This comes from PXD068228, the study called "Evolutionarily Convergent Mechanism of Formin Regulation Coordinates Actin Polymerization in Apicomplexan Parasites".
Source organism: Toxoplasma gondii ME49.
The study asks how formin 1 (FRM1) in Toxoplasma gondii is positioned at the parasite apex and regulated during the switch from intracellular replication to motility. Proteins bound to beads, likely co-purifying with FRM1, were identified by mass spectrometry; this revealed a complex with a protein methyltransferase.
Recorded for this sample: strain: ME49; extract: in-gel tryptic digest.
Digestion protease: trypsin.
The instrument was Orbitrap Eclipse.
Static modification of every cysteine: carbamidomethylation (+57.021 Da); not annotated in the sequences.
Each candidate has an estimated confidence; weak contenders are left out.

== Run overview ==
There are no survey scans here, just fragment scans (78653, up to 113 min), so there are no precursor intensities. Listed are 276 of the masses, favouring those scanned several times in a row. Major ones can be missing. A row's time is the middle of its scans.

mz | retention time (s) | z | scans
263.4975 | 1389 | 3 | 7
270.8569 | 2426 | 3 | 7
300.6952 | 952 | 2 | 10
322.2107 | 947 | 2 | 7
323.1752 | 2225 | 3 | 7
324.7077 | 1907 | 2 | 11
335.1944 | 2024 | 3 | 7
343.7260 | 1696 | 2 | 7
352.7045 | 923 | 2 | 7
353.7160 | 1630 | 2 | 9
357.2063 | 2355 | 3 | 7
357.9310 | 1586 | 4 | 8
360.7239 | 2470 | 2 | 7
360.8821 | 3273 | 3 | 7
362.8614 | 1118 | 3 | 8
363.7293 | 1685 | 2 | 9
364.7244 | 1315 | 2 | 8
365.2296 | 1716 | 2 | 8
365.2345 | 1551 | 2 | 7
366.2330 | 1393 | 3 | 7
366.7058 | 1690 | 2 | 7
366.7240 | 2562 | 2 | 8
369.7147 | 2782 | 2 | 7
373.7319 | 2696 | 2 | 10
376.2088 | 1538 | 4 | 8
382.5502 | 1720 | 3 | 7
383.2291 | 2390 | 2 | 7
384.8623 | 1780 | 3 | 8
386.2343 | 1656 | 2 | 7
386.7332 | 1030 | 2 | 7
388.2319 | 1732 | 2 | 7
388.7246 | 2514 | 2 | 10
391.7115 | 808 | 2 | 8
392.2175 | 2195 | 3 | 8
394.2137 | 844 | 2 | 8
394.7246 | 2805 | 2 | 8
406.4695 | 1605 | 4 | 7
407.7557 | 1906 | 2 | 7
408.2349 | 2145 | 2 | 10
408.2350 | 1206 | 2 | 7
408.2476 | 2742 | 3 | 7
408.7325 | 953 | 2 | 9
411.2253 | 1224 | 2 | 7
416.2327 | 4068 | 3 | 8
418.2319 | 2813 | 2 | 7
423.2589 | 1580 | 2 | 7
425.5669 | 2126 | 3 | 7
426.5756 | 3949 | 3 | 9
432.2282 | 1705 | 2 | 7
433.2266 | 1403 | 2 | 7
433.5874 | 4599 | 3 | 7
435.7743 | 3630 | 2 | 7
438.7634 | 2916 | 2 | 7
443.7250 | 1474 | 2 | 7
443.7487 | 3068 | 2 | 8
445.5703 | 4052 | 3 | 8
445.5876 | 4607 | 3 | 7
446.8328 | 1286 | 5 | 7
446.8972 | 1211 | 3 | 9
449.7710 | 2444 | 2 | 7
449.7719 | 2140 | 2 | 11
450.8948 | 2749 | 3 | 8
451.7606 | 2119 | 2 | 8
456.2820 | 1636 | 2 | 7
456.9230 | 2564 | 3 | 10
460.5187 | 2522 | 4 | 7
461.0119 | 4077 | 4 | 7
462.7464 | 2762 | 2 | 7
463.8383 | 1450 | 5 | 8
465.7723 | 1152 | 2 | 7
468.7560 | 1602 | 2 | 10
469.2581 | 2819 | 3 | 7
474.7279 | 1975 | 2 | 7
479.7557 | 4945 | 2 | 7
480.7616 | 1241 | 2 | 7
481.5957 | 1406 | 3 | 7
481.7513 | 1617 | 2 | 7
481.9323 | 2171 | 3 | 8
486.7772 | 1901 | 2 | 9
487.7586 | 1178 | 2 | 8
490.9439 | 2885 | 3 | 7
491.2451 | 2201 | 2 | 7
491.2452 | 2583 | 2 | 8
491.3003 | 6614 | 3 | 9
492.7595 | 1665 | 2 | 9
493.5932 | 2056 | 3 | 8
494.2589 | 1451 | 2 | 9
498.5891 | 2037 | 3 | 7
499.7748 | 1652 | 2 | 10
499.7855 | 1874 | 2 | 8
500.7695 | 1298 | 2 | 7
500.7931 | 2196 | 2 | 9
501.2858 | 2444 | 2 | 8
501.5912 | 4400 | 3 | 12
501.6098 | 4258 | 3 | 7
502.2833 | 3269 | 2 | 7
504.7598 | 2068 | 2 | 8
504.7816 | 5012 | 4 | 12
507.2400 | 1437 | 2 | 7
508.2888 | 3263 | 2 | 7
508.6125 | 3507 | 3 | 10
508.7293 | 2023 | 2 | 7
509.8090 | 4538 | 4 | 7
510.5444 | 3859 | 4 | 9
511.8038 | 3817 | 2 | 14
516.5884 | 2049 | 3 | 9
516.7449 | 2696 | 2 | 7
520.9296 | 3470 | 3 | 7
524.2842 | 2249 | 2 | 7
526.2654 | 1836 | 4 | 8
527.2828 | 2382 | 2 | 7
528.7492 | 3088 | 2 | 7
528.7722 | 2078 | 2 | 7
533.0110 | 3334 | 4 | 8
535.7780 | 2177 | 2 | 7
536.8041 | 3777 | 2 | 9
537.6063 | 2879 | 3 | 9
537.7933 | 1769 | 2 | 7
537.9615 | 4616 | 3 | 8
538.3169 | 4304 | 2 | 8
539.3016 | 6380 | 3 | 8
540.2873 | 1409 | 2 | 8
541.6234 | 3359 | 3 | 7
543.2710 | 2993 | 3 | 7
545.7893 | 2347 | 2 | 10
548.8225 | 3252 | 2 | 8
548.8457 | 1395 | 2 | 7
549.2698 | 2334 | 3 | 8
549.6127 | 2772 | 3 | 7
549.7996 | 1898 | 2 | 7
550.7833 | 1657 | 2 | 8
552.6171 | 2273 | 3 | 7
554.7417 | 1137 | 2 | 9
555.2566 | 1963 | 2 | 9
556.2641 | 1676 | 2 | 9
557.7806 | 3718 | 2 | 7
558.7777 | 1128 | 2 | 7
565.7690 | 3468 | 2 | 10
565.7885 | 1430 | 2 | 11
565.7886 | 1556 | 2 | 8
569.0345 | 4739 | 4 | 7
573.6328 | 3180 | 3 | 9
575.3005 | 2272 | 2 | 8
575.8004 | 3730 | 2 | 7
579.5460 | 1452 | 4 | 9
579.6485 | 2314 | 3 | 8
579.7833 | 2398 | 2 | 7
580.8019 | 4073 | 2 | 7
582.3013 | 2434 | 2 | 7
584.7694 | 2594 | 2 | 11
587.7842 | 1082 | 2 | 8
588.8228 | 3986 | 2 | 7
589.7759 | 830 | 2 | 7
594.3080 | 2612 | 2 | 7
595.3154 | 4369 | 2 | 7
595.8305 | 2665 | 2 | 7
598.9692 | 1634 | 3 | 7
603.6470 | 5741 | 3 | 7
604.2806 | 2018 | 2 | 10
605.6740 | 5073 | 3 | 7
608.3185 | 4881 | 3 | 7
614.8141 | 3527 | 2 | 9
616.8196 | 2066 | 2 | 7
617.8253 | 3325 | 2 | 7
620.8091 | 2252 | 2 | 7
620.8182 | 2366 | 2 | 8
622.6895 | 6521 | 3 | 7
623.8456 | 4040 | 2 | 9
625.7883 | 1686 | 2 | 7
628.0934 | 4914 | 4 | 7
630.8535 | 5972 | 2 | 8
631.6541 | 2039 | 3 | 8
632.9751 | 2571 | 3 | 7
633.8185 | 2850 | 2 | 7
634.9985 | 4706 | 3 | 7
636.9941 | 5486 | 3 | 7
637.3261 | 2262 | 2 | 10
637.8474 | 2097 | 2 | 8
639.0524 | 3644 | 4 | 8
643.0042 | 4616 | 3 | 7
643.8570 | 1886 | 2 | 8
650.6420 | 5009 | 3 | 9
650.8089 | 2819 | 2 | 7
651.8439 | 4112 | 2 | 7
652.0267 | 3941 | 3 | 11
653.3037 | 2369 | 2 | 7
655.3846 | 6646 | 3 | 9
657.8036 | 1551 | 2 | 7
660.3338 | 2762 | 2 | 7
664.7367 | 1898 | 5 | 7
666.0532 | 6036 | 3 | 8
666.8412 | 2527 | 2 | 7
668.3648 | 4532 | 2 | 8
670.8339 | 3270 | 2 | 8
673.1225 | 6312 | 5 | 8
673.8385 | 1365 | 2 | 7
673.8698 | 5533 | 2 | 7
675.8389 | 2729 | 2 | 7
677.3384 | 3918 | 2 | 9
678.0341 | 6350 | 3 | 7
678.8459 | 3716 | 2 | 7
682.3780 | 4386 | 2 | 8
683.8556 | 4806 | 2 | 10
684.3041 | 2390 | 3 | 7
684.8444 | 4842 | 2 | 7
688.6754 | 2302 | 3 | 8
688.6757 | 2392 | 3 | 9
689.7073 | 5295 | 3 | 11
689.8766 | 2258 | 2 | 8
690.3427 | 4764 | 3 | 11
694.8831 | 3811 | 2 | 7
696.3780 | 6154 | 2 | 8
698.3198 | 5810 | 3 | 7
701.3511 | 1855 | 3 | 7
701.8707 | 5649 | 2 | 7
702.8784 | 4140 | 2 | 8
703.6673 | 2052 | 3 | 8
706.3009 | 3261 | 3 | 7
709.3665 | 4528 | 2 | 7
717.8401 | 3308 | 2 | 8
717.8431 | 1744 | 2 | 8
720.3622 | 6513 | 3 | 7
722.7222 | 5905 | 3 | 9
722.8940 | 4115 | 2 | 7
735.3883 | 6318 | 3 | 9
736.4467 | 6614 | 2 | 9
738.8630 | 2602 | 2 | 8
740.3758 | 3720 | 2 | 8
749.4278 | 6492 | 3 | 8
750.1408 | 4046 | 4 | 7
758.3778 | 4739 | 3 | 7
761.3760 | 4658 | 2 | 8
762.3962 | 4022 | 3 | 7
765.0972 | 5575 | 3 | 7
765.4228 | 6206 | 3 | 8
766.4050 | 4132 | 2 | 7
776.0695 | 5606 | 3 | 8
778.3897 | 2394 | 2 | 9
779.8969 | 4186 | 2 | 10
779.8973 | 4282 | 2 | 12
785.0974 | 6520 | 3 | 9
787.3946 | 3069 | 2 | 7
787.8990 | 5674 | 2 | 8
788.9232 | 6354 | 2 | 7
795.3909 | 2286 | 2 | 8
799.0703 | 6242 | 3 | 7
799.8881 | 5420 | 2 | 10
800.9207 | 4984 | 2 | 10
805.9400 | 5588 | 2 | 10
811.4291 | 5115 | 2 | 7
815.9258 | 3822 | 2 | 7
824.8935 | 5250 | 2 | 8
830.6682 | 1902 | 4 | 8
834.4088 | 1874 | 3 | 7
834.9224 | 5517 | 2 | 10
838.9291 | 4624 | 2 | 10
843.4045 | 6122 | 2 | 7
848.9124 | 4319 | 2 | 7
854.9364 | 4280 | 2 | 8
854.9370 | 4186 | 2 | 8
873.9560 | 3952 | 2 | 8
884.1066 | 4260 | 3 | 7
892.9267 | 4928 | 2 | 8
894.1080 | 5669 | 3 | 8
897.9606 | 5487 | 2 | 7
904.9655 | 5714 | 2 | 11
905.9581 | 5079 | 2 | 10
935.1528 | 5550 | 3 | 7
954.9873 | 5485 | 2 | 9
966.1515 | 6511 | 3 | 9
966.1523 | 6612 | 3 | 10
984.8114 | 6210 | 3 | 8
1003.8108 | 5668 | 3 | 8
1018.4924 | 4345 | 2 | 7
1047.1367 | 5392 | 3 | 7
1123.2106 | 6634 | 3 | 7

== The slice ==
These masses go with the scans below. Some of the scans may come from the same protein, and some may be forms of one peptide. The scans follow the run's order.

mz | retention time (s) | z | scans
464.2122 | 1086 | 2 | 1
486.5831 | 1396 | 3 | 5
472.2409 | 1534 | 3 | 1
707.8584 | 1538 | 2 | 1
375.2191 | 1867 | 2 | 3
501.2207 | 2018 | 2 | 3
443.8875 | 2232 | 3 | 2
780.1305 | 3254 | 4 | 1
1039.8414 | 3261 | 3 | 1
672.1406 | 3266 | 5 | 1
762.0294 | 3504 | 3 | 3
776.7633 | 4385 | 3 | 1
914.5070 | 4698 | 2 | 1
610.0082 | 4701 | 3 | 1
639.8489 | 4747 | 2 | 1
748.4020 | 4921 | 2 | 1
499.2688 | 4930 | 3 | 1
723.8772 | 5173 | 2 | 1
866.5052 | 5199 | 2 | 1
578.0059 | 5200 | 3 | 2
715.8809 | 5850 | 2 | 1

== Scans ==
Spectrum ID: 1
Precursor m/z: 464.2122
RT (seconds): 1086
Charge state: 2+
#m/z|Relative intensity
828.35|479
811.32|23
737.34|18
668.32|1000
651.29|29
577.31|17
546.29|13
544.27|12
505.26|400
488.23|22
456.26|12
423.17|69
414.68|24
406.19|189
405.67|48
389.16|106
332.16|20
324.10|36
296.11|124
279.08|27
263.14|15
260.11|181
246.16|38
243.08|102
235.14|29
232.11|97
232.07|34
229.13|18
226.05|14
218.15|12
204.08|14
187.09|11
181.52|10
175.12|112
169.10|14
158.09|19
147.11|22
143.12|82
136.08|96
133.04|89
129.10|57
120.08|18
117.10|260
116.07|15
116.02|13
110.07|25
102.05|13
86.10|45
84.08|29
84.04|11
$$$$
Top hit: VCYVCAR - 0.99
From: SAG-related sequence SRS44 (SRS44, S8EZL1)
Labelled peaks: 133.04 -> immonium C(cam); 136.08 -> immonium Y; 158.09 -> y1-17; 175.12 -> y1; 204.08 -> CA-28 internal; 229.13 -> y2-17; 232.07 -> CA internal; 232.11 -> a2; 235.14 -> YV-28 internal; 246.16 -> y2; 260.11 -> b2; 263.14 -> YV internal; 296.11 -> CY-28 internal; 324.10 -> CY internal; 389.16 -> y3-17; 406.19 -> y3; 414.68 -> y6^2; 423.17 -> b3; 488.23 -> y4-17; 505.26 -> y4; 651.29 -> y5-17; 668.32 -> y5; 811.32 -> y6-17; 828.35 -> y6

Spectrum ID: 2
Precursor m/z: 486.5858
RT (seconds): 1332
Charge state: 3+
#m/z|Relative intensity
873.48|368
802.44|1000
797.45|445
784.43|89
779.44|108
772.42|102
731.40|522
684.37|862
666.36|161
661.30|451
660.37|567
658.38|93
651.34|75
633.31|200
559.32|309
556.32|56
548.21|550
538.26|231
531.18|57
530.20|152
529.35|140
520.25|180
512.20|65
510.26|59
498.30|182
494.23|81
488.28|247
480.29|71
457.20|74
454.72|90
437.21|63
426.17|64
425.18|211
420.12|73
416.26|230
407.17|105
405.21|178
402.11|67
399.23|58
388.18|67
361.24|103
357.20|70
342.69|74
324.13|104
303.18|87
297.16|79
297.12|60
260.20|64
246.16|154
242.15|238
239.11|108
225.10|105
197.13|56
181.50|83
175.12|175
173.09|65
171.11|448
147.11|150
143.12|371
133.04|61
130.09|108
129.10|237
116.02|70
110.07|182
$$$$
Top hit: KDGSCIIGEHTLK - 0.99
From: SAG-related sequence SRS44 (SRS44, S8EZL1)
Labelled peaks: 110.07 -> immonium H; 129.10 -> y1-18; 130.09 -> y1-17; 133.04 -> immonium C(cam); 147.11 -> y1; 260.20 -> y2; 324.13 -> GEH internal; 342.69 -> y6^2; 361.24 -> y3; 388.18 -> b4; 399.23 -> y7^2; 420.12 -> DGSC internal; 425.18 -> GEHT internal; 437.21 -> IGEH internal; 480.29 -> y4-18; 498.30 -> y4; 530.20 -> b5-18; 531.18 -> b5-17; 548.21 -> b5; 661.30 -> b6; 666.36 -> y6-18; 684.37 -> y6; 779.44 -> y7-18; 797.45 -> y7
Another precursor seems to contribute: VAAATAIEAR [z=2] - 171.11 -> b2; 175.12 -> y1; 242.15 -> b3; 246.16 -> y2; 488.28 -> y4; 559.32 -> y5; 660.37 -> y6; 731.40 -> y7; 802.44 -> y8; 873.48 -> y9

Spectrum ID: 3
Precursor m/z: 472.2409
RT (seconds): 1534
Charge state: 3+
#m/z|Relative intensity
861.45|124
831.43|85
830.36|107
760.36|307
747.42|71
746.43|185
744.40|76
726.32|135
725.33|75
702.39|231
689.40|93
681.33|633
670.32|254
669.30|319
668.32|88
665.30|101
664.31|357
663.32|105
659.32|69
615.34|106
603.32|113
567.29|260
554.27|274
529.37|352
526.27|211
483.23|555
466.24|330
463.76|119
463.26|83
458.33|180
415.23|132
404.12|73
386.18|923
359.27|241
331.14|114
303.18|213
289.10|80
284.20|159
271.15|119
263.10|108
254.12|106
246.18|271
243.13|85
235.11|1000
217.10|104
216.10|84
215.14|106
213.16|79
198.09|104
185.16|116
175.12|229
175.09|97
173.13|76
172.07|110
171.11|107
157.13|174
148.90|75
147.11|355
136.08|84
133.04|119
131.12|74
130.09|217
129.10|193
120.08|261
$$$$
Top hit: NRDPADGCAVLVK - 0.99
From: SAG-related sequence SRS44 (SRS44, S8EZL1)
Labelled peaks: 129.10 -> y1-18; 130.09 -> y1-17; 133.04 -> immonium C(cam); 147.11 -> y1; 246.18 -> y2; 254.12 -> b2-17; 271.15 -> b2; 284.20 -> AVL internal; 289.10 -> GCA internal; 331.14 -> CAV internal; 359.27 -> y3; 386.18 -> b3; 404.12 -> ADGC internal; 458.33 -> y4; 466.24 -> parent-18^3; 483.23 -> b4; 526.27 -> a5; 529.37 -> y5; 554.27 -> b5; 669.30 -> b6; 689.40 -> y6; 726.32 -> b7; 746.43 -> y7; 861.45 -> y8

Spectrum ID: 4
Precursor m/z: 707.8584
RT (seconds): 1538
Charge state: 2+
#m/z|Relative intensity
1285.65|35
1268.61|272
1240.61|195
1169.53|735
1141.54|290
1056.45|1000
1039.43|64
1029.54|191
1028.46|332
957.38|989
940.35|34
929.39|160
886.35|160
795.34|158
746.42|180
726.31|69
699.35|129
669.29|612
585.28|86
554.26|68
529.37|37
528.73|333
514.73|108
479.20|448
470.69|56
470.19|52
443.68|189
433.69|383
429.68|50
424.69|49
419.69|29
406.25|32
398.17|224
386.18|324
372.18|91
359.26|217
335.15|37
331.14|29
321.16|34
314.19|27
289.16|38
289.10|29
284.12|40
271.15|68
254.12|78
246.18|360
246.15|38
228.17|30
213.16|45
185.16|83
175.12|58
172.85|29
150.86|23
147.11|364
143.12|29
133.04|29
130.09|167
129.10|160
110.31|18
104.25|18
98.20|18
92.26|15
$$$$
The same neutral mass as scan 3, at another charge and at about the same time. Shared peaks include that scan's b5, b6, b7, y1, y2, y3, y5 and y7.
Top hit: NRDPADGCAVLVK - 0.99
From: SAG-related sequence SRS44 (SRS44, S8EZL1)
Labelled peaks: 129.10 -> y1-18; 130.09 -> y1-17; 133.04 -> immonium C(cam); 147.11 -> y1; 185.16 -> VL-28 internal; 213.16 -> VL internal; 228.17 -> y2-18; 246.18 -> y2; 254.12 -> b2-17; 271.15 -> b2; 284.12 -> DPA internal; 289.10 -> GCA internal; 331.14 -> CAV internal; 335.15 -> b6^2; 359.26 -> y3; 386.18 -> b3; 443.68 -> b8^2; 470.19 -> b9-18^2; 470.69 -> b9-18^2+i; 479.20 -> b9^2; 528.73 -> b10^2; 529.37 -> y5; 554.26 -> b5; 585.28 -> b11^2; 669.29 -> b6; 699.35 -> parent-17^2; 726.31 -> b7; 746.42 -> y7; 886.35 -> b8; 929.39 -> a9; 940.35 -> b9-17; 957.38 -> b9; 1028.46 -> a10; 1029.54 -> y10; 1039.43 -> b10-17; 1056.45 -> b10; 1141.54 -> a11; 1169.53 -> b11; 1240.61 -> a12; 1268.61 -> b12

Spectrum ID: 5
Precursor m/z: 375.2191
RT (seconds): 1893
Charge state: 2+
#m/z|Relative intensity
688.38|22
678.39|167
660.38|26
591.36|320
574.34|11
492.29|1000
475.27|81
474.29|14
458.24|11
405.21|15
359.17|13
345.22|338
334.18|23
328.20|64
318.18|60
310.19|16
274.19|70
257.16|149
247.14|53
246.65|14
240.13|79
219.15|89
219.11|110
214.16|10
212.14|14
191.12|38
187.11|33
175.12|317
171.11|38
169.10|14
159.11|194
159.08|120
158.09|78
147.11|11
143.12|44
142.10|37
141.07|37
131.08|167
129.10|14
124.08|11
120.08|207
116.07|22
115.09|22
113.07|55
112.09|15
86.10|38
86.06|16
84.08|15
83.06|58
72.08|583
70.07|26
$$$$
Top hit: ASVFAVR - 0.99
From: SAG-related sequence SRS44 (SRS44, S8EZL1)
Labelled peaks: 72.08 -> immonium V; 112.09 -> immonium R-17; 120.08 -> immonium F; 131.08 -> a2; 141.07 -> b2-18; 143.12 -> AV-28 internal; 158.09 -> y1-17; 159.08 -> b2; 159.11 -> SV-28 internal; 169.10 -> SV-18 internal; 171.11 -> AV internal; 175.12 -> y1; 187.11 -> SV internal; 191.12 -> FA-28 internal; 219.11 -> FA internal; 219.15 -> VF-28 internal; 240.13 -> b3-18; 246.65 -> y4^2; 247.14 -> VF internal; 257.16 -> y2-17; 274.19 -> y2; 318.18 -> VFA internal; 328.20 -> y3-17; 334.18 -> SVF internal; 345.22 -> y3; 405.21 -> b4; 458.24 -> b5-18; 474.29 -> y4-18; 475.27 -> y4-17; 492.29 -> y4; 574.34 -> y5-17; 591.36 -> y5; 660.38 -> y6-18; 678.39 -> y6

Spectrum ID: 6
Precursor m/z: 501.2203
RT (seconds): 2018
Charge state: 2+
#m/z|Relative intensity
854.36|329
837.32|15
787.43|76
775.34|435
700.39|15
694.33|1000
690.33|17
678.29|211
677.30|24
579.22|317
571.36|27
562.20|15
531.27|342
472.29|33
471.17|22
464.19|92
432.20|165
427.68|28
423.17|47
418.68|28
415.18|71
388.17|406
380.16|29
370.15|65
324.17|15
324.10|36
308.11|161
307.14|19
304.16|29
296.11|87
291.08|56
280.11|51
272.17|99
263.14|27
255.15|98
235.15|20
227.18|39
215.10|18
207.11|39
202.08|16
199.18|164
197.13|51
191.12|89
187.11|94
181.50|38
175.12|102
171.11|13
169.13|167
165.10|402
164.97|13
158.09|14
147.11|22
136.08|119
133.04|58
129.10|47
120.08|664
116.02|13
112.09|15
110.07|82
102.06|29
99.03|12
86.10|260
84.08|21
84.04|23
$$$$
Top hit: FCYVCPR - 0.99
From: SAG-related sequence SRS44 (SRS44, S8EZL1)
Labelled peaks: 112.09 -> immonium R-17; 120.08 -> immonium F; 133.04 -> immonium C(cam); 136.08 -> immonium Y; 158.09 -> y1-17; 175.12 -> y1; 235.15 -> YV-28 internal; 255.15 -> y2-17; 263.14 -> YV internal; 272.17 -> y2; 280.11 -> a2; 296.11 -> CY-28 internal; 308.11 -> b2; 324.10 -> CY internal; 415.18 -> y3-17; 423.17 -> CYV internal; 427.68 -> y6^2; 432.20 -> y3; 471.17 -> b3; 531.27 -> y4; 677.30 -> y5-17; 694.33 -> y5; 854.36 -> y6

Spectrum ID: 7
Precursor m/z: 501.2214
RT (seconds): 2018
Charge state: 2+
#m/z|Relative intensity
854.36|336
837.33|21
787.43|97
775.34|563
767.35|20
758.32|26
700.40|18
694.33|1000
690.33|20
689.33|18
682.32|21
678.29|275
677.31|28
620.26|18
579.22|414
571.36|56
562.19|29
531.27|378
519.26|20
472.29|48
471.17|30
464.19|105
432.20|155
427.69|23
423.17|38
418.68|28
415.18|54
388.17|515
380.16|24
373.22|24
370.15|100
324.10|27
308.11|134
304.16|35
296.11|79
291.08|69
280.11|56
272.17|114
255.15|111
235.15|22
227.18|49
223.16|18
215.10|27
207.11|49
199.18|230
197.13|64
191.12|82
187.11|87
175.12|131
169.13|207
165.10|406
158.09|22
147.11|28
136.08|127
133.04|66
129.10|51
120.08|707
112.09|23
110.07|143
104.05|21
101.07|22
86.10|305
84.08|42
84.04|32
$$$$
Same precursor as scan 6 and at about the same time. Shared peaks include scan 6's b3, y1, y2, y3, y4, y5, y6 and y6^2.
Top hit: FCYVCPR - 0.99
From: SAG-related sequence SRS44 (SRS44, S8EZL1)
Labelled peaks: 112.09 -> immonium R-17; 120.08 -> immonium F; 133.04 -> immonium C(cam); 136.08 -> immonium Y; 158.09 -> y1-17; 175.12 -> y1; 255.15 -> y2-17; 272.17 -> y2; 280.11 -> a2; 296.11 -> CY-28 internal; 308.11 -> b2; 324.10 -> CY internal; 415.18 -> y3-17; 423.17 -> CYV internal; 427.69 -> y6^2; 432.20 -> y3; 471.17 -> b3; 531.27 -> y4; 677.31 -> y5-17; 694.33 -> y5; 837.33 -> y6-17; 854.36 -> y6

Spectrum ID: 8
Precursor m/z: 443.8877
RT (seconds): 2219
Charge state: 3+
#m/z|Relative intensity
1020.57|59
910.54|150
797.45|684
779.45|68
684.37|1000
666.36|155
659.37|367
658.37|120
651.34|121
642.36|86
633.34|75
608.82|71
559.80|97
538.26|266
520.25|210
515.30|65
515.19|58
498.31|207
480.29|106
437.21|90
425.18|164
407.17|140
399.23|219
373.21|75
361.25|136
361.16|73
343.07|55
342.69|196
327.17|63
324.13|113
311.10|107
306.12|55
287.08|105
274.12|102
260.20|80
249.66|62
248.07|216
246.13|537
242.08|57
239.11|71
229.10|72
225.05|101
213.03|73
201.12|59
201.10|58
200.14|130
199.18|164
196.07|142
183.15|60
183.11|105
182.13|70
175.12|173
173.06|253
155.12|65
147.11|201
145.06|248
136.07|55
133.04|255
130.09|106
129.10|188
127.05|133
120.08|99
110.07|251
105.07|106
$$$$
Relative to scan 2, this peptide measures about 128.09 Da lighter. Shared peaks include that scan's y1, y2, y3, y4, y6, y6^2, y7 and y7^2.
Top hit: DGSCIIGEHTLK - 0.99
From: SAG-related sequence SRS44 (SRS44, S8EZL1)
Labelled peaks: 110.07 -> immonium H; 129.10 -> y1-18; 130.09 -> y1-17; 133.04 -> immonium C(cam); 145.06 -> a2; 147.11 -> y1; 173.06 -> b2; 239.11 -> HT internal; 242.08 -> b3-18; 246.13 -> CI-28 internal; 248.07 -> SC internal; 249.66 -> y4^2; 260.20 -> y2; 274.12 -> CI internal; 306.12 -> GEH-18 internal; 324.13 -> GEH internal; 342.69 -> y6^2; 361.16 -> SCI internal; 361.25 -> y3; 399.23 -> y7^2; 425.18 -> GEHT internal; 437.21 -> IGEH internal; 480.29 -> y4-18; 498.31 -> y4; 515.19 -> b5-18; 666.36 -> y6-18; 684.37 -> y6; 797.45 -> y7; 910.54 -> y8

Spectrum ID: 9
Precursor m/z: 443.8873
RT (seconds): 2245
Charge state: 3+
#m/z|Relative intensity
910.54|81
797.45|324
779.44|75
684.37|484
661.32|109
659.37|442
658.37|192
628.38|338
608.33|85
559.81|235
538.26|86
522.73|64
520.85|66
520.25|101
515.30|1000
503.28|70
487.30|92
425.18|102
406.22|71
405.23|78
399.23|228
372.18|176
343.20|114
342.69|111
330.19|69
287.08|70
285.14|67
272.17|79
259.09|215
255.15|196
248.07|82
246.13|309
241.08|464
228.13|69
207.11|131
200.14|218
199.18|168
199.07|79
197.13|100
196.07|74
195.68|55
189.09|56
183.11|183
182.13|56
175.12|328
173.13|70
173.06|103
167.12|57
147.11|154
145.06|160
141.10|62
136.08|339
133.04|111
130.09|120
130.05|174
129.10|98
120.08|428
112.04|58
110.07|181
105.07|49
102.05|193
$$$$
The same precursor as scan 8 and at about the same time. The peaks in common include that scan's b2, y1, y6, y6^2, y7, y7^2 and y8.
Top hit: DGSCIIGEHTLK - 0.90
From: SAG-related sequence SRS44 (SRS44, S8EZL1)
Labelled peaks: 102.05 -> immonium E; 110.07 -> immonium H; 129.10 -> y1-18; 130.09 -> y1-17; 133.04 -> immonium C(cam); 145.06 -> a2; 147.11 -> y1; 173.06 -> b2; 342.69 -> y6^2; 399.23 -> y7^2; 684.37 -> y6; 779.44 -> y7-18; 797.45 -> y7; 910.54 -> y8

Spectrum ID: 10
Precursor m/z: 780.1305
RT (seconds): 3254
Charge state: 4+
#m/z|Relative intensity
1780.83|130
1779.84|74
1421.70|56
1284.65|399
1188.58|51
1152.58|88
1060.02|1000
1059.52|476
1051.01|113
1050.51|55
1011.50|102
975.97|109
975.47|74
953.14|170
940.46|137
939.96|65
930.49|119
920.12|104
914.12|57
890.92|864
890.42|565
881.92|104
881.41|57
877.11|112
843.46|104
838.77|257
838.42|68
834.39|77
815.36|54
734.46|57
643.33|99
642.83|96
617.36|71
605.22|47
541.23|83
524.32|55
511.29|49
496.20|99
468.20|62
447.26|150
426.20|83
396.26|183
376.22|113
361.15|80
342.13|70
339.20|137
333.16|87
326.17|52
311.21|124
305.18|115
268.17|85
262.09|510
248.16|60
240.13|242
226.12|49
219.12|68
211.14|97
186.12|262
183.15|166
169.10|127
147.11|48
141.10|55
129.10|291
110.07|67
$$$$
Top hit: GGM[Oxidation]VEDPIGKPAAVPTCHPQESPEGIAAGTK - 0.99
From: SAG-related sequence SRS44 (SRS44, S8EZL1)
Labelled peaks: 110.07 -> immonium H; 129.10 -> y1-18; 147.11 -> y1; 240.13 -> PAA internal; 248.16 -> y2; 262.09 -> b3; 268.17 -> PIG internal; 305.18 -> y3; 326.17 -> DPI internal; 333.16 -> a4; 339.20 -> PAAV internal; 342.13 -> EDP internal; 361.15 -> b4; 376.22 -> y4; 396.26 -> PIGK internal; 426.20 -> b5-64; 447.26 -> y5; 496.20 -> PTCH internal; 541.23 -> b6-64; 605.22 -> b6; 617.36 -> y7; 642.83 -> y13^2; 643.33 -> y13^2+i; 815.36 -> b8; 834.39 -> b24^3; 843.46 -> y9; 881.41 -> y17-18^2; 881.92 -> y17-18^2+i; 890.42 -> y17^2; 890.92 -> y17^2+i; 930.49 -> y10; 939.96 -> y18^2; 940.46 -> y18^2+i; 975.47 -> y19^2; 975.97 -> y19^2+i; 1050.51 -> y21-18^2; 1051.01 -> y21-17^2; 1284.65 -> y13; 1421.70 -> y14; 1779.84 -> y17; 1780.83 -> y17+i

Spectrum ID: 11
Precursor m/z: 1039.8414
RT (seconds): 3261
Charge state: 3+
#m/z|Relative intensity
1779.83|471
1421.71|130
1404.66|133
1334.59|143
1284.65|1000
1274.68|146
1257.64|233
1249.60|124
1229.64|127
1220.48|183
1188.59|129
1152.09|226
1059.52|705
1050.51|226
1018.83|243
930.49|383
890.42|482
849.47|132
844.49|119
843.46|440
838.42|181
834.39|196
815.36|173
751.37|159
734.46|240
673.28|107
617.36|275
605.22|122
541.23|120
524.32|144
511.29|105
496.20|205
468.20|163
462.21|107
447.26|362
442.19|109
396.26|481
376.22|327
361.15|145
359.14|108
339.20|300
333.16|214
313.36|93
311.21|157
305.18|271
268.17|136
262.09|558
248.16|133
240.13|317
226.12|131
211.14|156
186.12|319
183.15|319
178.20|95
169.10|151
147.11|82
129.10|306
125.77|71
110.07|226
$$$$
Same neutral mass as scan 10, at another charge and at about the same time. Shared peaks include that scan's y5, y7, y9, y10, y13, y14, y17 and y17^2.
Top hit: GGM[Oxidation]VEDPIGKPAAVPTCHPQESPEGIAAGTK - 0.99
From: SAG-related sequence SRS44 (SRS44, S8EZL1)
Labelled peaks: 110.07 -> immonium H; 129.10 -> y1-18; 147.11 -> y1; 169.10 -> PA internal; 183.15 -> PI-28 internal; 186.12 -> GK internal; 211.14 -> PI internal; 226.12 -> PQ internal; 240.13 -> PAA internal; 248.16 -> y2; 262.09 -> b3; 268.17 -> PIG internal; 305.18 -> y3; 333.16 -> a4; 339.20 -> PAAV internal; 359.14 -> PTC internal; 361.15 -> b4; 376.22 -> y4; 396.26 -> PIGK internal; 442.19 -> PQES internal; 447.26 -> y5; 496.20 -> PTCH internal; 541.23 -> b6-64; 605.22 -> b6; 617.36 -> y7; 815.36 -> b8; 843.46 -> y9; 890.42 -> y17^2; 930.49 -> y10; 1050.51 -> y21-18^2; 1059.52 -> y11; 1152.09 -> y23^2; 1274.68 -> b14-64; 1284.65 -> y13; 1404.66 -> y14-17; 1421.71 -> y14; 1779.83 -> y17

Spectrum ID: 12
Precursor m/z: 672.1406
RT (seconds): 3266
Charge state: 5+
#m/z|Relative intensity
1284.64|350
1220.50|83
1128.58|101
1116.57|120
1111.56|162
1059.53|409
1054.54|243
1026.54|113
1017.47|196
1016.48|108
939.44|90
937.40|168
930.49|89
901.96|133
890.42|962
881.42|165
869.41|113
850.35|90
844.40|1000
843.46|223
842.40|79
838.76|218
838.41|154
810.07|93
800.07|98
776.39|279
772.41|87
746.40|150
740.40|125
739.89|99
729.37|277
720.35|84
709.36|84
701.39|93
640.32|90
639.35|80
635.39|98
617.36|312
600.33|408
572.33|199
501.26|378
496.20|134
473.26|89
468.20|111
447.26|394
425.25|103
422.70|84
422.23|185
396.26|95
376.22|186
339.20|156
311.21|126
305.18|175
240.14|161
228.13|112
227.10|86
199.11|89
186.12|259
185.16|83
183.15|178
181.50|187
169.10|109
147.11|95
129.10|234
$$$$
Relative to scan 11, the neutral mass is about 239.16 Da heavier. Shared peaks include scan 11's y4, y5, y7, y9, y10, y11, y13 and y17^2. Moved by the same mass: scan 11's b3 to 501.26 (b5 here), b4 to 600.33 (b6 here), b6 to 844.40 (b8 here), b8 to 1054.54 (b10 here).
Top hit: VRGGMVEDPIGKPAAVPTCHPQESPEGIAAGTK - 0.99
From: SAG-related sequence SRS44 (SRS44, S8EZL1)
Labelled peaks: 129.10 -> y1-18; 147.11 -> y1; 169.10 -> PA internal; 186.12 -> GK internal; 199.11 -> PT internal; 227.10 -> PE internal; 240.14 -> PAA internal; 305.18 -> y3; 339.20 -> PAAV internal; 376.22 -> y4; 396.26 -> PIGK internal; 422.23 -> y9^2; 422.70 -> b8^2; 447.26 -> y5; 473.26 -> a5; 496.20 -> PTCH internal; 501.26 -> b5; 572.33 -> a6; 600.33 -> b6; 617.36 -> y7; 729.37 -> b7; 739.89 -> b15^2; 746.40 -> y8; 843.46 -> y9; 844.40 -> b8; 881.42 -> y17-18^2; 890.42 -> y17^2; 930.49 -> y10; 1026.54 -> a10; 1054.54 -> b10; 1059.53 -> y11; 1111.56 -> b11; 1284.64 -> y13

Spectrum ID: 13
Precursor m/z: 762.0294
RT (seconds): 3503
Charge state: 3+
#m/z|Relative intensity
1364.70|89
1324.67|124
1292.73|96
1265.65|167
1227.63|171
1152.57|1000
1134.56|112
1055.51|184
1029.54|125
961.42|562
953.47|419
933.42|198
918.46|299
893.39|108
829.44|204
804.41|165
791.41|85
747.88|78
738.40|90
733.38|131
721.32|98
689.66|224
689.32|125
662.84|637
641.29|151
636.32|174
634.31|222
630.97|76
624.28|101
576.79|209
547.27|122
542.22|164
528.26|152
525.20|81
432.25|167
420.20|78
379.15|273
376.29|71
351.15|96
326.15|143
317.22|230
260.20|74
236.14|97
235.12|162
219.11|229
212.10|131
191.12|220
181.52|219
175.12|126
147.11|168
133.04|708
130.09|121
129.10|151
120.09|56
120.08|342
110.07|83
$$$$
Top hit: FACPNNSEVLPHNAVSDDGLK - 0.99
From: SAG-related sequence SRS44 (SRS44, S8EZL1)
Labelled peaks: 110.07 -> immonium H; 120.08 -> immonium F; 129.10 -> y1-18; 130.09 -> y1-17; 133.04 -> immonium C(cam); 147.11 -> y1; 191.12 -> a2; 212.10 -> PN internal; 219.11 -> b2; 235.12 -> PH internal; 260.20 -> y2; 317.22 -> y3; 326.15 -> PNN internal; 351.15 -> a3; 379.15 -> b3; 420.20 -> PHNA internal; 432.25 -> y4; 528.26 -> y10^2; 542.22 -> PNNSE internal; 547.27 -> y5; 576.79 -> y11^2; 634.31 -> y6; 641.29 -> PNNSEV internal; 733.38 -> y7; 804.41 -> y8; 918.46 -> y9; 953.47 -> y18^2; 1055.51 -> y10; 1134.56 -> y11-18; 1152.57 -> y11; 1265.65 -> y12; 1364.70 -> y13

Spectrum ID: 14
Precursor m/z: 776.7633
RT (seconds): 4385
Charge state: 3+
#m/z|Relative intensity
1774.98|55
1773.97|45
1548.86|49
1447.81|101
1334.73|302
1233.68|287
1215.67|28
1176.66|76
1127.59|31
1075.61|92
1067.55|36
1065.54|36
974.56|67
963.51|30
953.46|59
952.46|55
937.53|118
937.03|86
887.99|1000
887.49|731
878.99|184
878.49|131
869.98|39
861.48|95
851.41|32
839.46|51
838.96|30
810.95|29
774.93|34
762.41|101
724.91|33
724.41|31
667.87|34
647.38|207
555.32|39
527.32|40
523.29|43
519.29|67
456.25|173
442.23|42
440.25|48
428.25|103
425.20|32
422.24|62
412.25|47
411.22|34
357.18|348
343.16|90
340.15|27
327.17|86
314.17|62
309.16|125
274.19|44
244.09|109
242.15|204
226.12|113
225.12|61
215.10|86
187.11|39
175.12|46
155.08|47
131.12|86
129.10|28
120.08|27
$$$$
Top hit: LQDVVPGATLTGTTLVDKGSVTR - 0.99
From: SAG-related sequence SRS44 (SRS44, S8EZL1)
Labelled peaks: 155.08 -> PG internal; 175.12 -> y1; 187.11 -> SV internal; 215.10 -> DV internal; 225.12 -> b2-17; 226.12 -> PGA internal; 242.15 -> b2; 244.09 -> QD internal; 314.17 -> DVV internal; 327.17 -> PGAT internal; 340.15 -> b3-17; 343.16 -> QDV internal; 357.18 -> b3; 411.22 -> DVVP internal; 422.24 -> y8-18^2; 428.25 -> a4; 440.25 -> PGATL internal; 442.23 -> QDVV internal; 456.25 -> b4; 519.29 -> y5; 527.32 -> a5; 555.32 -> b5; 647.38 -> y6; 667.87 -> y13^2; 724.41 -> y14^2; 724.91 -> y14^2+i; 762.41 -> y7; 774.93 -> y15^2; 838.96 -> y17^2; 839.46 -> y17^2+i; 861.48 -> y8; 878.49 -> y18-18^2; 878.99 -> y18-18^2+i; 887.49 -> y18^2; 887.99 -> y18^2+i; 937.03 -> y19^2; 937.53 -> y19^2+i; 974.56 -> y9; 1075.61 -> y10; 1176.66 -> y11; 1215.67 -> y12-18; 1233.68 -> y12; 1334.73 -> y13; 1447.81 -> y14; 1548.86 -> y15; 1773.97 -> y18; 1774.98 -> y18+i

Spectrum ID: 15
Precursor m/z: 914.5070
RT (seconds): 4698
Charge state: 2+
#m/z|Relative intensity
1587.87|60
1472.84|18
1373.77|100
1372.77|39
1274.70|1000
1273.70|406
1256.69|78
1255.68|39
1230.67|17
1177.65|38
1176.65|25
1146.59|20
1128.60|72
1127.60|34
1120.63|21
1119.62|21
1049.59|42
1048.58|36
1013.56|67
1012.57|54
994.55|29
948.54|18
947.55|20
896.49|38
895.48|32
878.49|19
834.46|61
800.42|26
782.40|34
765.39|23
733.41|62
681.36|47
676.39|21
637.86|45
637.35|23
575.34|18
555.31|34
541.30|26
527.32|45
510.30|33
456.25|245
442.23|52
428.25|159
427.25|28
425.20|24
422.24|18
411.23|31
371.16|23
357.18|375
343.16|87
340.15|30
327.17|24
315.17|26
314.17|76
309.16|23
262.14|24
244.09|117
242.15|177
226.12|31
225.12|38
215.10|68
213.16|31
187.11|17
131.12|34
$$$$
Against scan 14, this peptide measures about 500.27 Da lighter. Shared peaks include scan 14's b2, b3, b4 and b5. Shifted by that mass: scan 14's y7 to 262.14 (y2 here), y10 to 575.34 (y5 here), y11 to 676.39 (y6 here), y12 to 733.41 (y7 here), y13 to 834.46 (y8 here).
Top hit: LQDVVPGATLTGTTLVDK - 0.99
From: SAG-related sequence SRS44 (SRS44, S8EZL1)
Labelled peaks: 225.12 -> b2-17; 226.12 -> PGA internal; 242.15 -> b2; 262.14 -> y2; 314.17 -> DVV internal; 327.17 -> PGAT internal; 340.15 -> b3-17; 343.16 -> QDV internal; 357.18 -> b3; 411.23 -> DVVP internal; 428.25 -> a4; 442.23 -> QDVV internal; 456.25 -> b4; 527.32 -> a5; 541.30 -> PGATLT internal; 555.31 -> b5; 575.34 -> y5; 637.35 -> y13^2; 676.39 -> y6; 733.41 -> y7; 834.46 -> y8; 947.55 -> y9; 994.55 -> b10; 1048.58 -> y10; 1049.59 -> y10+i; 1119.62 -> y11; 1120.63 -> y11+i; 1176.65 -> y12; 1255.68 -> y13-18; 1273.70 -> y13; 1372.77 -> y14

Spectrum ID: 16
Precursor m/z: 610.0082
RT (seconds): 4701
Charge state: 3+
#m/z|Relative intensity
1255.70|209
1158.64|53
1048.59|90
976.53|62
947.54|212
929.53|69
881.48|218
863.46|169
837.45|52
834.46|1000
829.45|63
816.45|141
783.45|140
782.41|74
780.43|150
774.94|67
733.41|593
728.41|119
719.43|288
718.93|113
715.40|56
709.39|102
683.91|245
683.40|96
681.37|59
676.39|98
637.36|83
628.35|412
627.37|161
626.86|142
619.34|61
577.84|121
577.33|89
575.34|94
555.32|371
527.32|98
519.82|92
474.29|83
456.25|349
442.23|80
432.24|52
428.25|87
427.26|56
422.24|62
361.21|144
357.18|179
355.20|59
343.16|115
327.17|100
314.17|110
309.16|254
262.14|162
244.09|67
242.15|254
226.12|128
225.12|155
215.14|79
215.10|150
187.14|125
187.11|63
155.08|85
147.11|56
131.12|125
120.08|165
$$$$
The same neutral mass as scan 15, at another charge and at about the same time. The peaks in common include that scan's y2, y5, y6, y7, y8, y9, y10 and y13^2.
Top hit: LQDVVPGATLTGTTLVDK - 0.99
From: SAG-related sequence SRS44 (SRS44, S8EZL1)
Labelled peaks: 147.11 -> y1; 155.08 -> PG internal; 187.11 -> DV-28 internal; 187.14 -> TL-28 internal; 215.10 -> DV internal; 215.14 -> TL internal; 225.12 -> b2-17; 226.12 -> PGA internal; 242.15 -> b2; 244.09 -> QD internal; 262.14 -> y2; 314.17 -> DVV internal; 327.17 -> PGAT internal; 343.16 -> QDV internal; 357.18 -> b3; 361.21 -> y3; 428.25 -> a4; 442.23 -> QDVV internal; 456.25 -> b4; 474.29 -> y4; 527.32 -> a5; 555.32 -> b5; 575.34 -> y5; 628.35 -> y13-18^2; 637.36 -> y13^2; 676.39 -> y6; 709.39 -> b7; 715.40 -> y7-18; 733.41 -> y7; 780.43 -> b8; 816.45 -> y8-18; 834.46 -> y8; 863.46 -> b9-18; 881.48 -> b9; 929.53 -> y9-18; 947.54 -> y9; 1048.59 -> y10; 1158.64 -> y12-18; 1255.70 -> y13-18

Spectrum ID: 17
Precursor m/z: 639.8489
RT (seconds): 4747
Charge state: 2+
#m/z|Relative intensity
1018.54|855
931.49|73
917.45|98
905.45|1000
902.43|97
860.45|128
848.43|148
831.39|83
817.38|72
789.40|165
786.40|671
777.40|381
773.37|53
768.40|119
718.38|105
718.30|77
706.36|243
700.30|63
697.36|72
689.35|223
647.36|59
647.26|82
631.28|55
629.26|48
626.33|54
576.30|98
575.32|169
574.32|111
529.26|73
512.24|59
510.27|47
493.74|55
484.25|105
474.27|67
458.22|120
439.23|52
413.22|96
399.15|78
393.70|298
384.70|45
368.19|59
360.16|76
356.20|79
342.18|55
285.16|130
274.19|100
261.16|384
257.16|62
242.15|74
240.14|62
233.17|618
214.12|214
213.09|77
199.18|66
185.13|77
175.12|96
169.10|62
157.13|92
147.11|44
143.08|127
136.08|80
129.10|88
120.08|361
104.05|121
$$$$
Top hit: FLLGAAMTAEVR - 0.99
From: SAG-related sequence SRS44 (SRS44, S8EZL1)
Labelled peaks: 104.05 -> immonium M; 120.08 -> immonium F; 143.08 -> AA internal; 175.12 -> y1; 233.17 -> a2; 242.15 -> LGA internal; 257.16 -> y2-17; 261.16 -> b2; 274.19 -> y2; 474.27 -> y4; 575.32 -> y5; 706.36 -> y6; 777.40 -> y7; 848.43 -> y8; 905.45 -> y9; 1018.54 -> y10

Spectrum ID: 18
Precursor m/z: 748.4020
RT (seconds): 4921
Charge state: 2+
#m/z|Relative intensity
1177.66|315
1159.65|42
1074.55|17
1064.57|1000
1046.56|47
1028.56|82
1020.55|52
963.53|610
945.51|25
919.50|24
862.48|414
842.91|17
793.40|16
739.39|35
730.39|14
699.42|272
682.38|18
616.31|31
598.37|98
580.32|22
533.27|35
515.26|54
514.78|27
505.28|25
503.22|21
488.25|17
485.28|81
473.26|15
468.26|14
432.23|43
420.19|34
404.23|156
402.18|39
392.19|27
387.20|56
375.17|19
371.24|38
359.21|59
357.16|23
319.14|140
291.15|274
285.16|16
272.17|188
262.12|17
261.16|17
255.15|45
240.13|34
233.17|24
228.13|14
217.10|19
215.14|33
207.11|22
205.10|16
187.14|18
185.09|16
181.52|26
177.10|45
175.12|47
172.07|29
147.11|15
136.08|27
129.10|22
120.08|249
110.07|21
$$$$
Top hit: GGGFLTTYTLNVPR - 0.99
From: SAG-related sequence SRS44 (SRS44, S8EZL1)
Labelled peaks: 120.08 -> immonium F; 136.08 -> immonium Y; 172.07 -> b3; 175.12 -> y1; 177.10 -> GF-28 internal; 187.14 -> LT-28 internal; 205.10 -> GF internal; 215.14 -> LT internal; 228.13 -> LN internal; 233.17 -> FL-28 internal; 255.15 -> y2-17; 261.16 -> FL internal; 262.12 -> GGF internal; 272.17 -> y2; 291.15 -> a4; 319.14 -> b4; 371.24 -> y3; 404.23 -> a5; 432.23 -> b5; 468.26 -> y4-17; 473.26 -> y8-18^2; 485.28 -> y4; 505.28 -> a6; 515.26 -> b6-18; 533.27 -> b6; 580.32 -> y10-18^2; 598.37 -> y5; 616.31 -> b7-18; 699.42 -> y6; 739.39 -> parent-18^2; 862.48 -> y7; 945.51 -> y8-18; 963.53 -> y8; 1046.56 -> y9-18; 1064.57 -> y9; 1159.65 -> y10-18; 1177.66 -> y10

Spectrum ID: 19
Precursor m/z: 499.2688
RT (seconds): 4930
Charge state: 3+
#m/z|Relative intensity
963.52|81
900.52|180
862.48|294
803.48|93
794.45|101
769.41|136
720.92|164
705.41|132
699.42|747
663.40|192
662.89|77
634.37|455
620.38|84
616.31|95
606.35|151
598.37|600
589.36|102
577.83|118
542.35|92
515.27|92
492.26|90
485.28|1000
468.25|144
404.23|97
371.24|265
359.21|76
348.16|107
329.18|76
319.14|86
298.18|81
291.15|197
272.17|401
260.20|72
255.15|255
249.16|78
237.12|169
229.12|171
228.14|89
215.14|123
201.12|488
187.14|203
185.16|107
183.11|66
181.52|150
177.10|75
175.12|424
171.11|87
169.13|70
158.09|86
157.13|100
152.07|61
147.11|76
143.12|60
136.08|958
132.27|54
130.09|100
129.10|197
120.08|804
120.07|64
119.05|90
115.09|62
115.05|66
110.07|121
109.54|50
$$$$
The same neutral mass as scan 18, at another charge and at about the same time. Recurring here: that scan's y1, y2, y3, y4, y5, y6, y7 and y8.
Top hit: GGGFLTTYTLNVPR - 0.99
From: SAG-related sequence SRS44 (SRS44, S8EZL1)
Labelled peaks: 115.05 -> b2; 120.08 -> immonium F; 136.08 -> immonium Y; 158.09 -> y1-17; 175.12 -> y1; 187.14 -> LT-28 internal; 215.14 -> LT internal; 228.14 -> LN internal; 255.15 -> y2-17; 272.17 -> y2; 291.15 -> a4; 319.14 -> b4; 329.18 -> TLN internal; 371.24 -> y3; 468.25 -> y4-17; 485.28 -> y4; 515.27 -> b6-18; 598.37 -> y5; 616.31 -> b7-18; 699.42 -> y6; 862.48 -> y7; 963.52 -> y8

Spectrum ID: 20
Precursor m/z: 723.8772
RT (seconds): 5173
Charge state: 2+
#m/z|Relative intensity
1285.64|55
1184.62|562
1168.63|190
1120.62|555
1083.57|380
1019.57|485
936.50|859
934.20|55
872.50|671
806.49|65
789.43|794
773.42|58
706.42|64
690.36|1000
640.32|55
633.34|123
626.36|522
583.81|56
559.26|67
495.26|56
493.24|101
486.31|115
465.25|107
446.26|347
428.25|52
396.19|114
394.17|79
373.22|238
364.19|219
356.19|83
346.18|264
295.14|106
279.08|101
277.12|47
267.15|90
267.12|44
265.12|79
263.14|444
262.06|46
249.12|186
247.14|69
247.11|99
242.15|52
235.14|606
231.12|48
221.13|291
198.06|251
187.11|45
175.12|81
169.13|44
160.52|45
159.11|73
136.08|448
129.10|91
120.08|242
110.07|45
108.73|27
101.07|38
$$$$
Top hit: VYTFFVGM[Oxidation]LPTR - 0.99
From: SAG-related sequence SRS44 (SRS44, S8EZL1)
Labelled peaks: 120.08 -> immonium F; 136.08 -> immonium Y; 175.12 -> y1; 221.13 -> TF-28 internal; 231.12 -> TF-18 internal; 235.14 -> a2; 247.11 -> YT-18 internal; 249.12 -> TF internal; 263.14 -> b2; 265.12 -> YT internal; 267.15 -> FF-28 internal; 295.14 -> FF internal; 346.18 -> b3-18; 356.19 -> y3-17; 364.19 -> b3; 373.22 -> y3; 396.19 -> TFF internal; 486.31 -> y4; 493.24 -> b4-18; 495.26 -> TFFV internal; 583.81 -> y10-18^2; 626.36 -> y6-64; 633.34 -> y5; 640.32 -> b5-18; 690.36 -> y6; 789.43 -> y7; 872.50 -> y8-64; 936.50 -> y8; 1019.57 -> y9-64; 1083.57 -> y9; 1120.62 -> y10-64; 1184.62 -> y10

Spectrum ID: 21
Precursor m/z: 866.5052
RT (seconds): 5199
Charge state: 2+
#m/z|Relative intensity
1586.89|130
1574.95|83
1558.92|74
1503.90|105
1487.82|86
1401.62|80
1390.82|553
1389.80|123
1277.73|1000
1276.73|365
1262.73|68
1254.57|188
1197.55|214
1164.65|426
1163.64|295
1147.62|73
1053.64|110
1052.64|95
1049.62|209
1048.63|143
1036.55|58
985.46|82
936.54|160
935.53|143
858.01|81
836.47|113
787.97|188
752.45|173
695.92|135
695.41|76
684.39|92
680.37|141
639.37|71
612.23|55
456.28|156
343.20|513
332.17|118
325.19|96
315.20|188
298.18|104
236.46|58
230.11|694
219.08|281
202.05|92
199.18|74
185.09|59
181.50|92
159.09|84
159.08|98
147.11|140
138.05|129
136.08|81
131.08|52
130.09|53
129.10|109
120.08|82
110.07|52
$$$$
Top hit: SAALILDIVRPYSSVK - 0.99
From: SAG-related sequence SRS44 (SRS44, S8EZL1)
Labelled peaks: 129.10 -> y1-18; 130.09 -> y1-17; 131.08 -> a2; 136.08 -> immonium Y; 147.11 -> y1; 159.08 -> b2; 230.11 -> b3; 315.20 -> y3-18; 325.19 -> b4-18; 343.20 -> b4; 456.28 -> b5; 680.37 -> y6; 684.39 -> b7; 695.41 -> y12^2; 836.47 -> y7; 935.53 -> y8; 936.54 -> y8+i; 1048.63 -> y9; 1052.64 -> b10; 1053.64 -> b10+i; 1163.64 -> y10; 1164.65 -> y10+i; 1276.73 -> y11; 1389.80 -> y12

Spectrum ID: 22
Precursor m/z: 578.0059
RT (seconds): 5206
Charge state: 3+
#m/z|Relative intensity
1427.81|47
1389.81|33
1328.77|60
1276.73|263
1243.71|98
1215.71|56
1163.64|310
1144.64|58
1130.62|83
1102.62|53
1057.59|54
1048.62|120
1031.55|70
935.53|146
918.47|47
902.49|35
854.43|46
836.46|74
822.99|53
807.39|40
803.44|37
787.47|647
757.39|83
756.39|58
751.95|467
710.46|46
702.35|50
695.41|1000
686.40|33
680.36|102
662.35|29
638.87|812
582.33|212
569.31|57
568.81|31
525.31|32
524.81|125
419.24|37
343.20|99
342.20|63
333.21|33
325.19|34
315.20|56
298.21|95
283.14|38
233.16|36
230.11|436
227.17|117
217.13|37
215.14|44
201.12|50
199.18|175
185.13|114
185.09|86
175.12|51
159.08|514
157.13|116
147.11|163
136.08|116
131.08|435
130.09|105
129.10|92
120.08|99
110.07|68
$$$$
Same neutral mass as scan 21, in a different charge state and at about the same time. Shared peaks include scan 21's y6, y7, y8, y9, y10, y11, y12 and y12^2.
Top hit: SAALILDIVRPYSSVK - 0.99
From: SAG-related sequence SRS44 (SRS44, S8EZL1)
Labelled peaks: 129.10 -> y1-18; 130.09 -> y1-17; 131.08 -> a2; 136.08 -> immonium Y; 147.11 -> y1; 157.13 -> AL-28 internal; 159.08 -> b2; 185.13 -> AL internal; 199.18 -> LI-28 internal; 227.17 -> LI internal; 230.11 -> b3; 298.21 -> ALI internal; 315.20 -> y3-18; 325.19 -> b4-18; 333.21 -> y3; 342.20 -> ILD internal; 343.20 -> b4; 524.81 -> y9^2; 582.33 -> y10^2; 638.87 -> y11^2; 662.35 -> y6-18; 680.36 -> y6; 686.40 -> y12-18^2; 695.41 -> y12^2; 751.95 -> y13^2; 787.47 -> y14^2; 822.99 -> y15^2; 836.46 -> y7; 935.53 -> y8; 1048.62 -> y9; 1163.64 -> y10; 1276.73 -> y11; 1389.81 -> y12

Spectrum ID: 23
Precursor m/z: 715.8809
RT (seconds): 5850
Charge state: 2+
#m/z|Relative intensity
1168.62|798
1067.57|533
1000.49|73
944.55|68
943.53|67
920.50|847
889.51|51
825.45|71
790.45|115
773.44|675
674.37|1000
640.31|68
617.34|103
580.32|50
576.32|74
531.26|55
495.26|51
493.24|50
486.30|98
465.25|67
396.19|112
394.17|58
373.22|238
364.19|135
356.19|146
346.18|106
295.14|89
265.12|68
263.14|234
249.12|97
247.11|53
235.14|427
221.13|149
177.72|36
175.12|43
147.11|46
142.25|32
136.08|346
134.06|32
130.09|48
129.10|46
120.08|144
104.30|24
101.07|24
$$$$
Against scan 20, this peptide measures about 15.99 Da lighter. The peaks in common include scan 20's b2, b3, y1, y3 and y4. Moved by the same mass: scan 20's y5 to 617.34, y6 to 674.37, y7 to 773.44, y8 to 920.50, y9 to 1067.57.
Top hit: VYTFFVGMLPTR - 0.99
From: SAG-related sequence SRS44 (SRS44, S8EZL1)
Labelled peaks: 120.08 -> immonium F; 136.08 -> immonium Y; 175.12 -> y1; 221.13 -> TF-28 internal; 235.14 -> a2; 247.11 -> YT-18 internal; 249.12 -> TF internal; 263.14 -> b2; 265.12 -> YT internal; 295.14 -> FF internal; 346.18 -> b3-18; 356.19 -> y3-17; 364.19 -> b3; 373.22 -> y3; 396.19 -> TFF internal; 486.30 -> y4; 493.24 -> b4-18; 495.26 -> TFFV internal; 617.34 -> y5; 640.31 -> b5-18; 674.37 -> y6; 773.44 -> y7; 920.50 -> y8; 1067.57 -> y9; 1168.62 -> y10

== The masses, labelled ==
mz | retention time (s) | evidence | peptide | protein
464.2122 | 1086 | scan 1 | VCYVCAR | SRS44
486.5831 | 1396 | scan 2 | KDGSCIIGEHTLK | SRS44
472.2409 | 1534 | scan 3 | NRDPADGCAVLVK | SRS44
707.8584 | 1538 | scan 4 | NRDPADGCAVLVK | SRS44
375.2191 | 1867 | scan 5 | ASVFAVR | SRS44
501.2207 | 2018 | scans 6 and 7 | FCYVCPR | SRS44
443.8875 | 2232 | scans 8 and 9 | DGSCIIGEHTLK | SRS44
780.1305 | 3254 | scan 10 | GGM[Oxidation]VEDPIGKPAAVPTCHPQESPEGIAAGTK | SRS44
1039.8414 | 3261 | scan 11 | GGM[Oxidation]VEDPIGKPAAVPTCHPQESPEGIAAGTK | SRS44
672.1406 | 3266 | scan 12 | VRGGMVEDPIGKPAAVPTCHPQESPEGIAAGTK | SRS44
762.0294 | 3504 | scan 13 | FACPNNSEVLPHNAVSDDGLK | SRS44
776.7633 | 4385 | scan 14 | LQDVVPGATLTGTTLVDKGSVTR | SRS44
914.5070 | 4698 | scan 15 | LQDVVPGATLTGTTLVDK | SRS44
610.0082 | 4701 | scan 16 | LQDVVPGATLTGTTLVDK | SRS44
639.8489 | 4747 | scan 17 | FLLGAAMTAEVR | SRS44
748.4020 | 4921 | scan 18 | GGGFLTTYTLNVPR | SRS44
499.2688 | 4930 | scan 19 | GGGFLTTYTLNVPR | SRS44
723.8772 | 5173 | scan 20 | VYTFFVGM[Oxidation]LPTR | SRS44
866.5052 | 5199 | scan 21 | SAALILDIVRPYSSVK | SRS44
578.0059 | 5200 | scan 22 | SAALILDIVRPYSSVK | SRS44
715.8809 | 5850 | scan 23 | VYTFFVGMLPTR | SRS44

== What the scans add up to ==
- Scans 1, 2, 3, 4, 5, 6, 7, 8, 9, 10, 11, 12, 13, 14, 15, 16, 17, 18, 19, 20, 21, 22 and 23: 15 peptides of SAG-related sequence SRS44 (SRS44, S8EZL1). These scans cover residues 302-313, 316-329, 337-481 and 485-491 of its 2451 residues.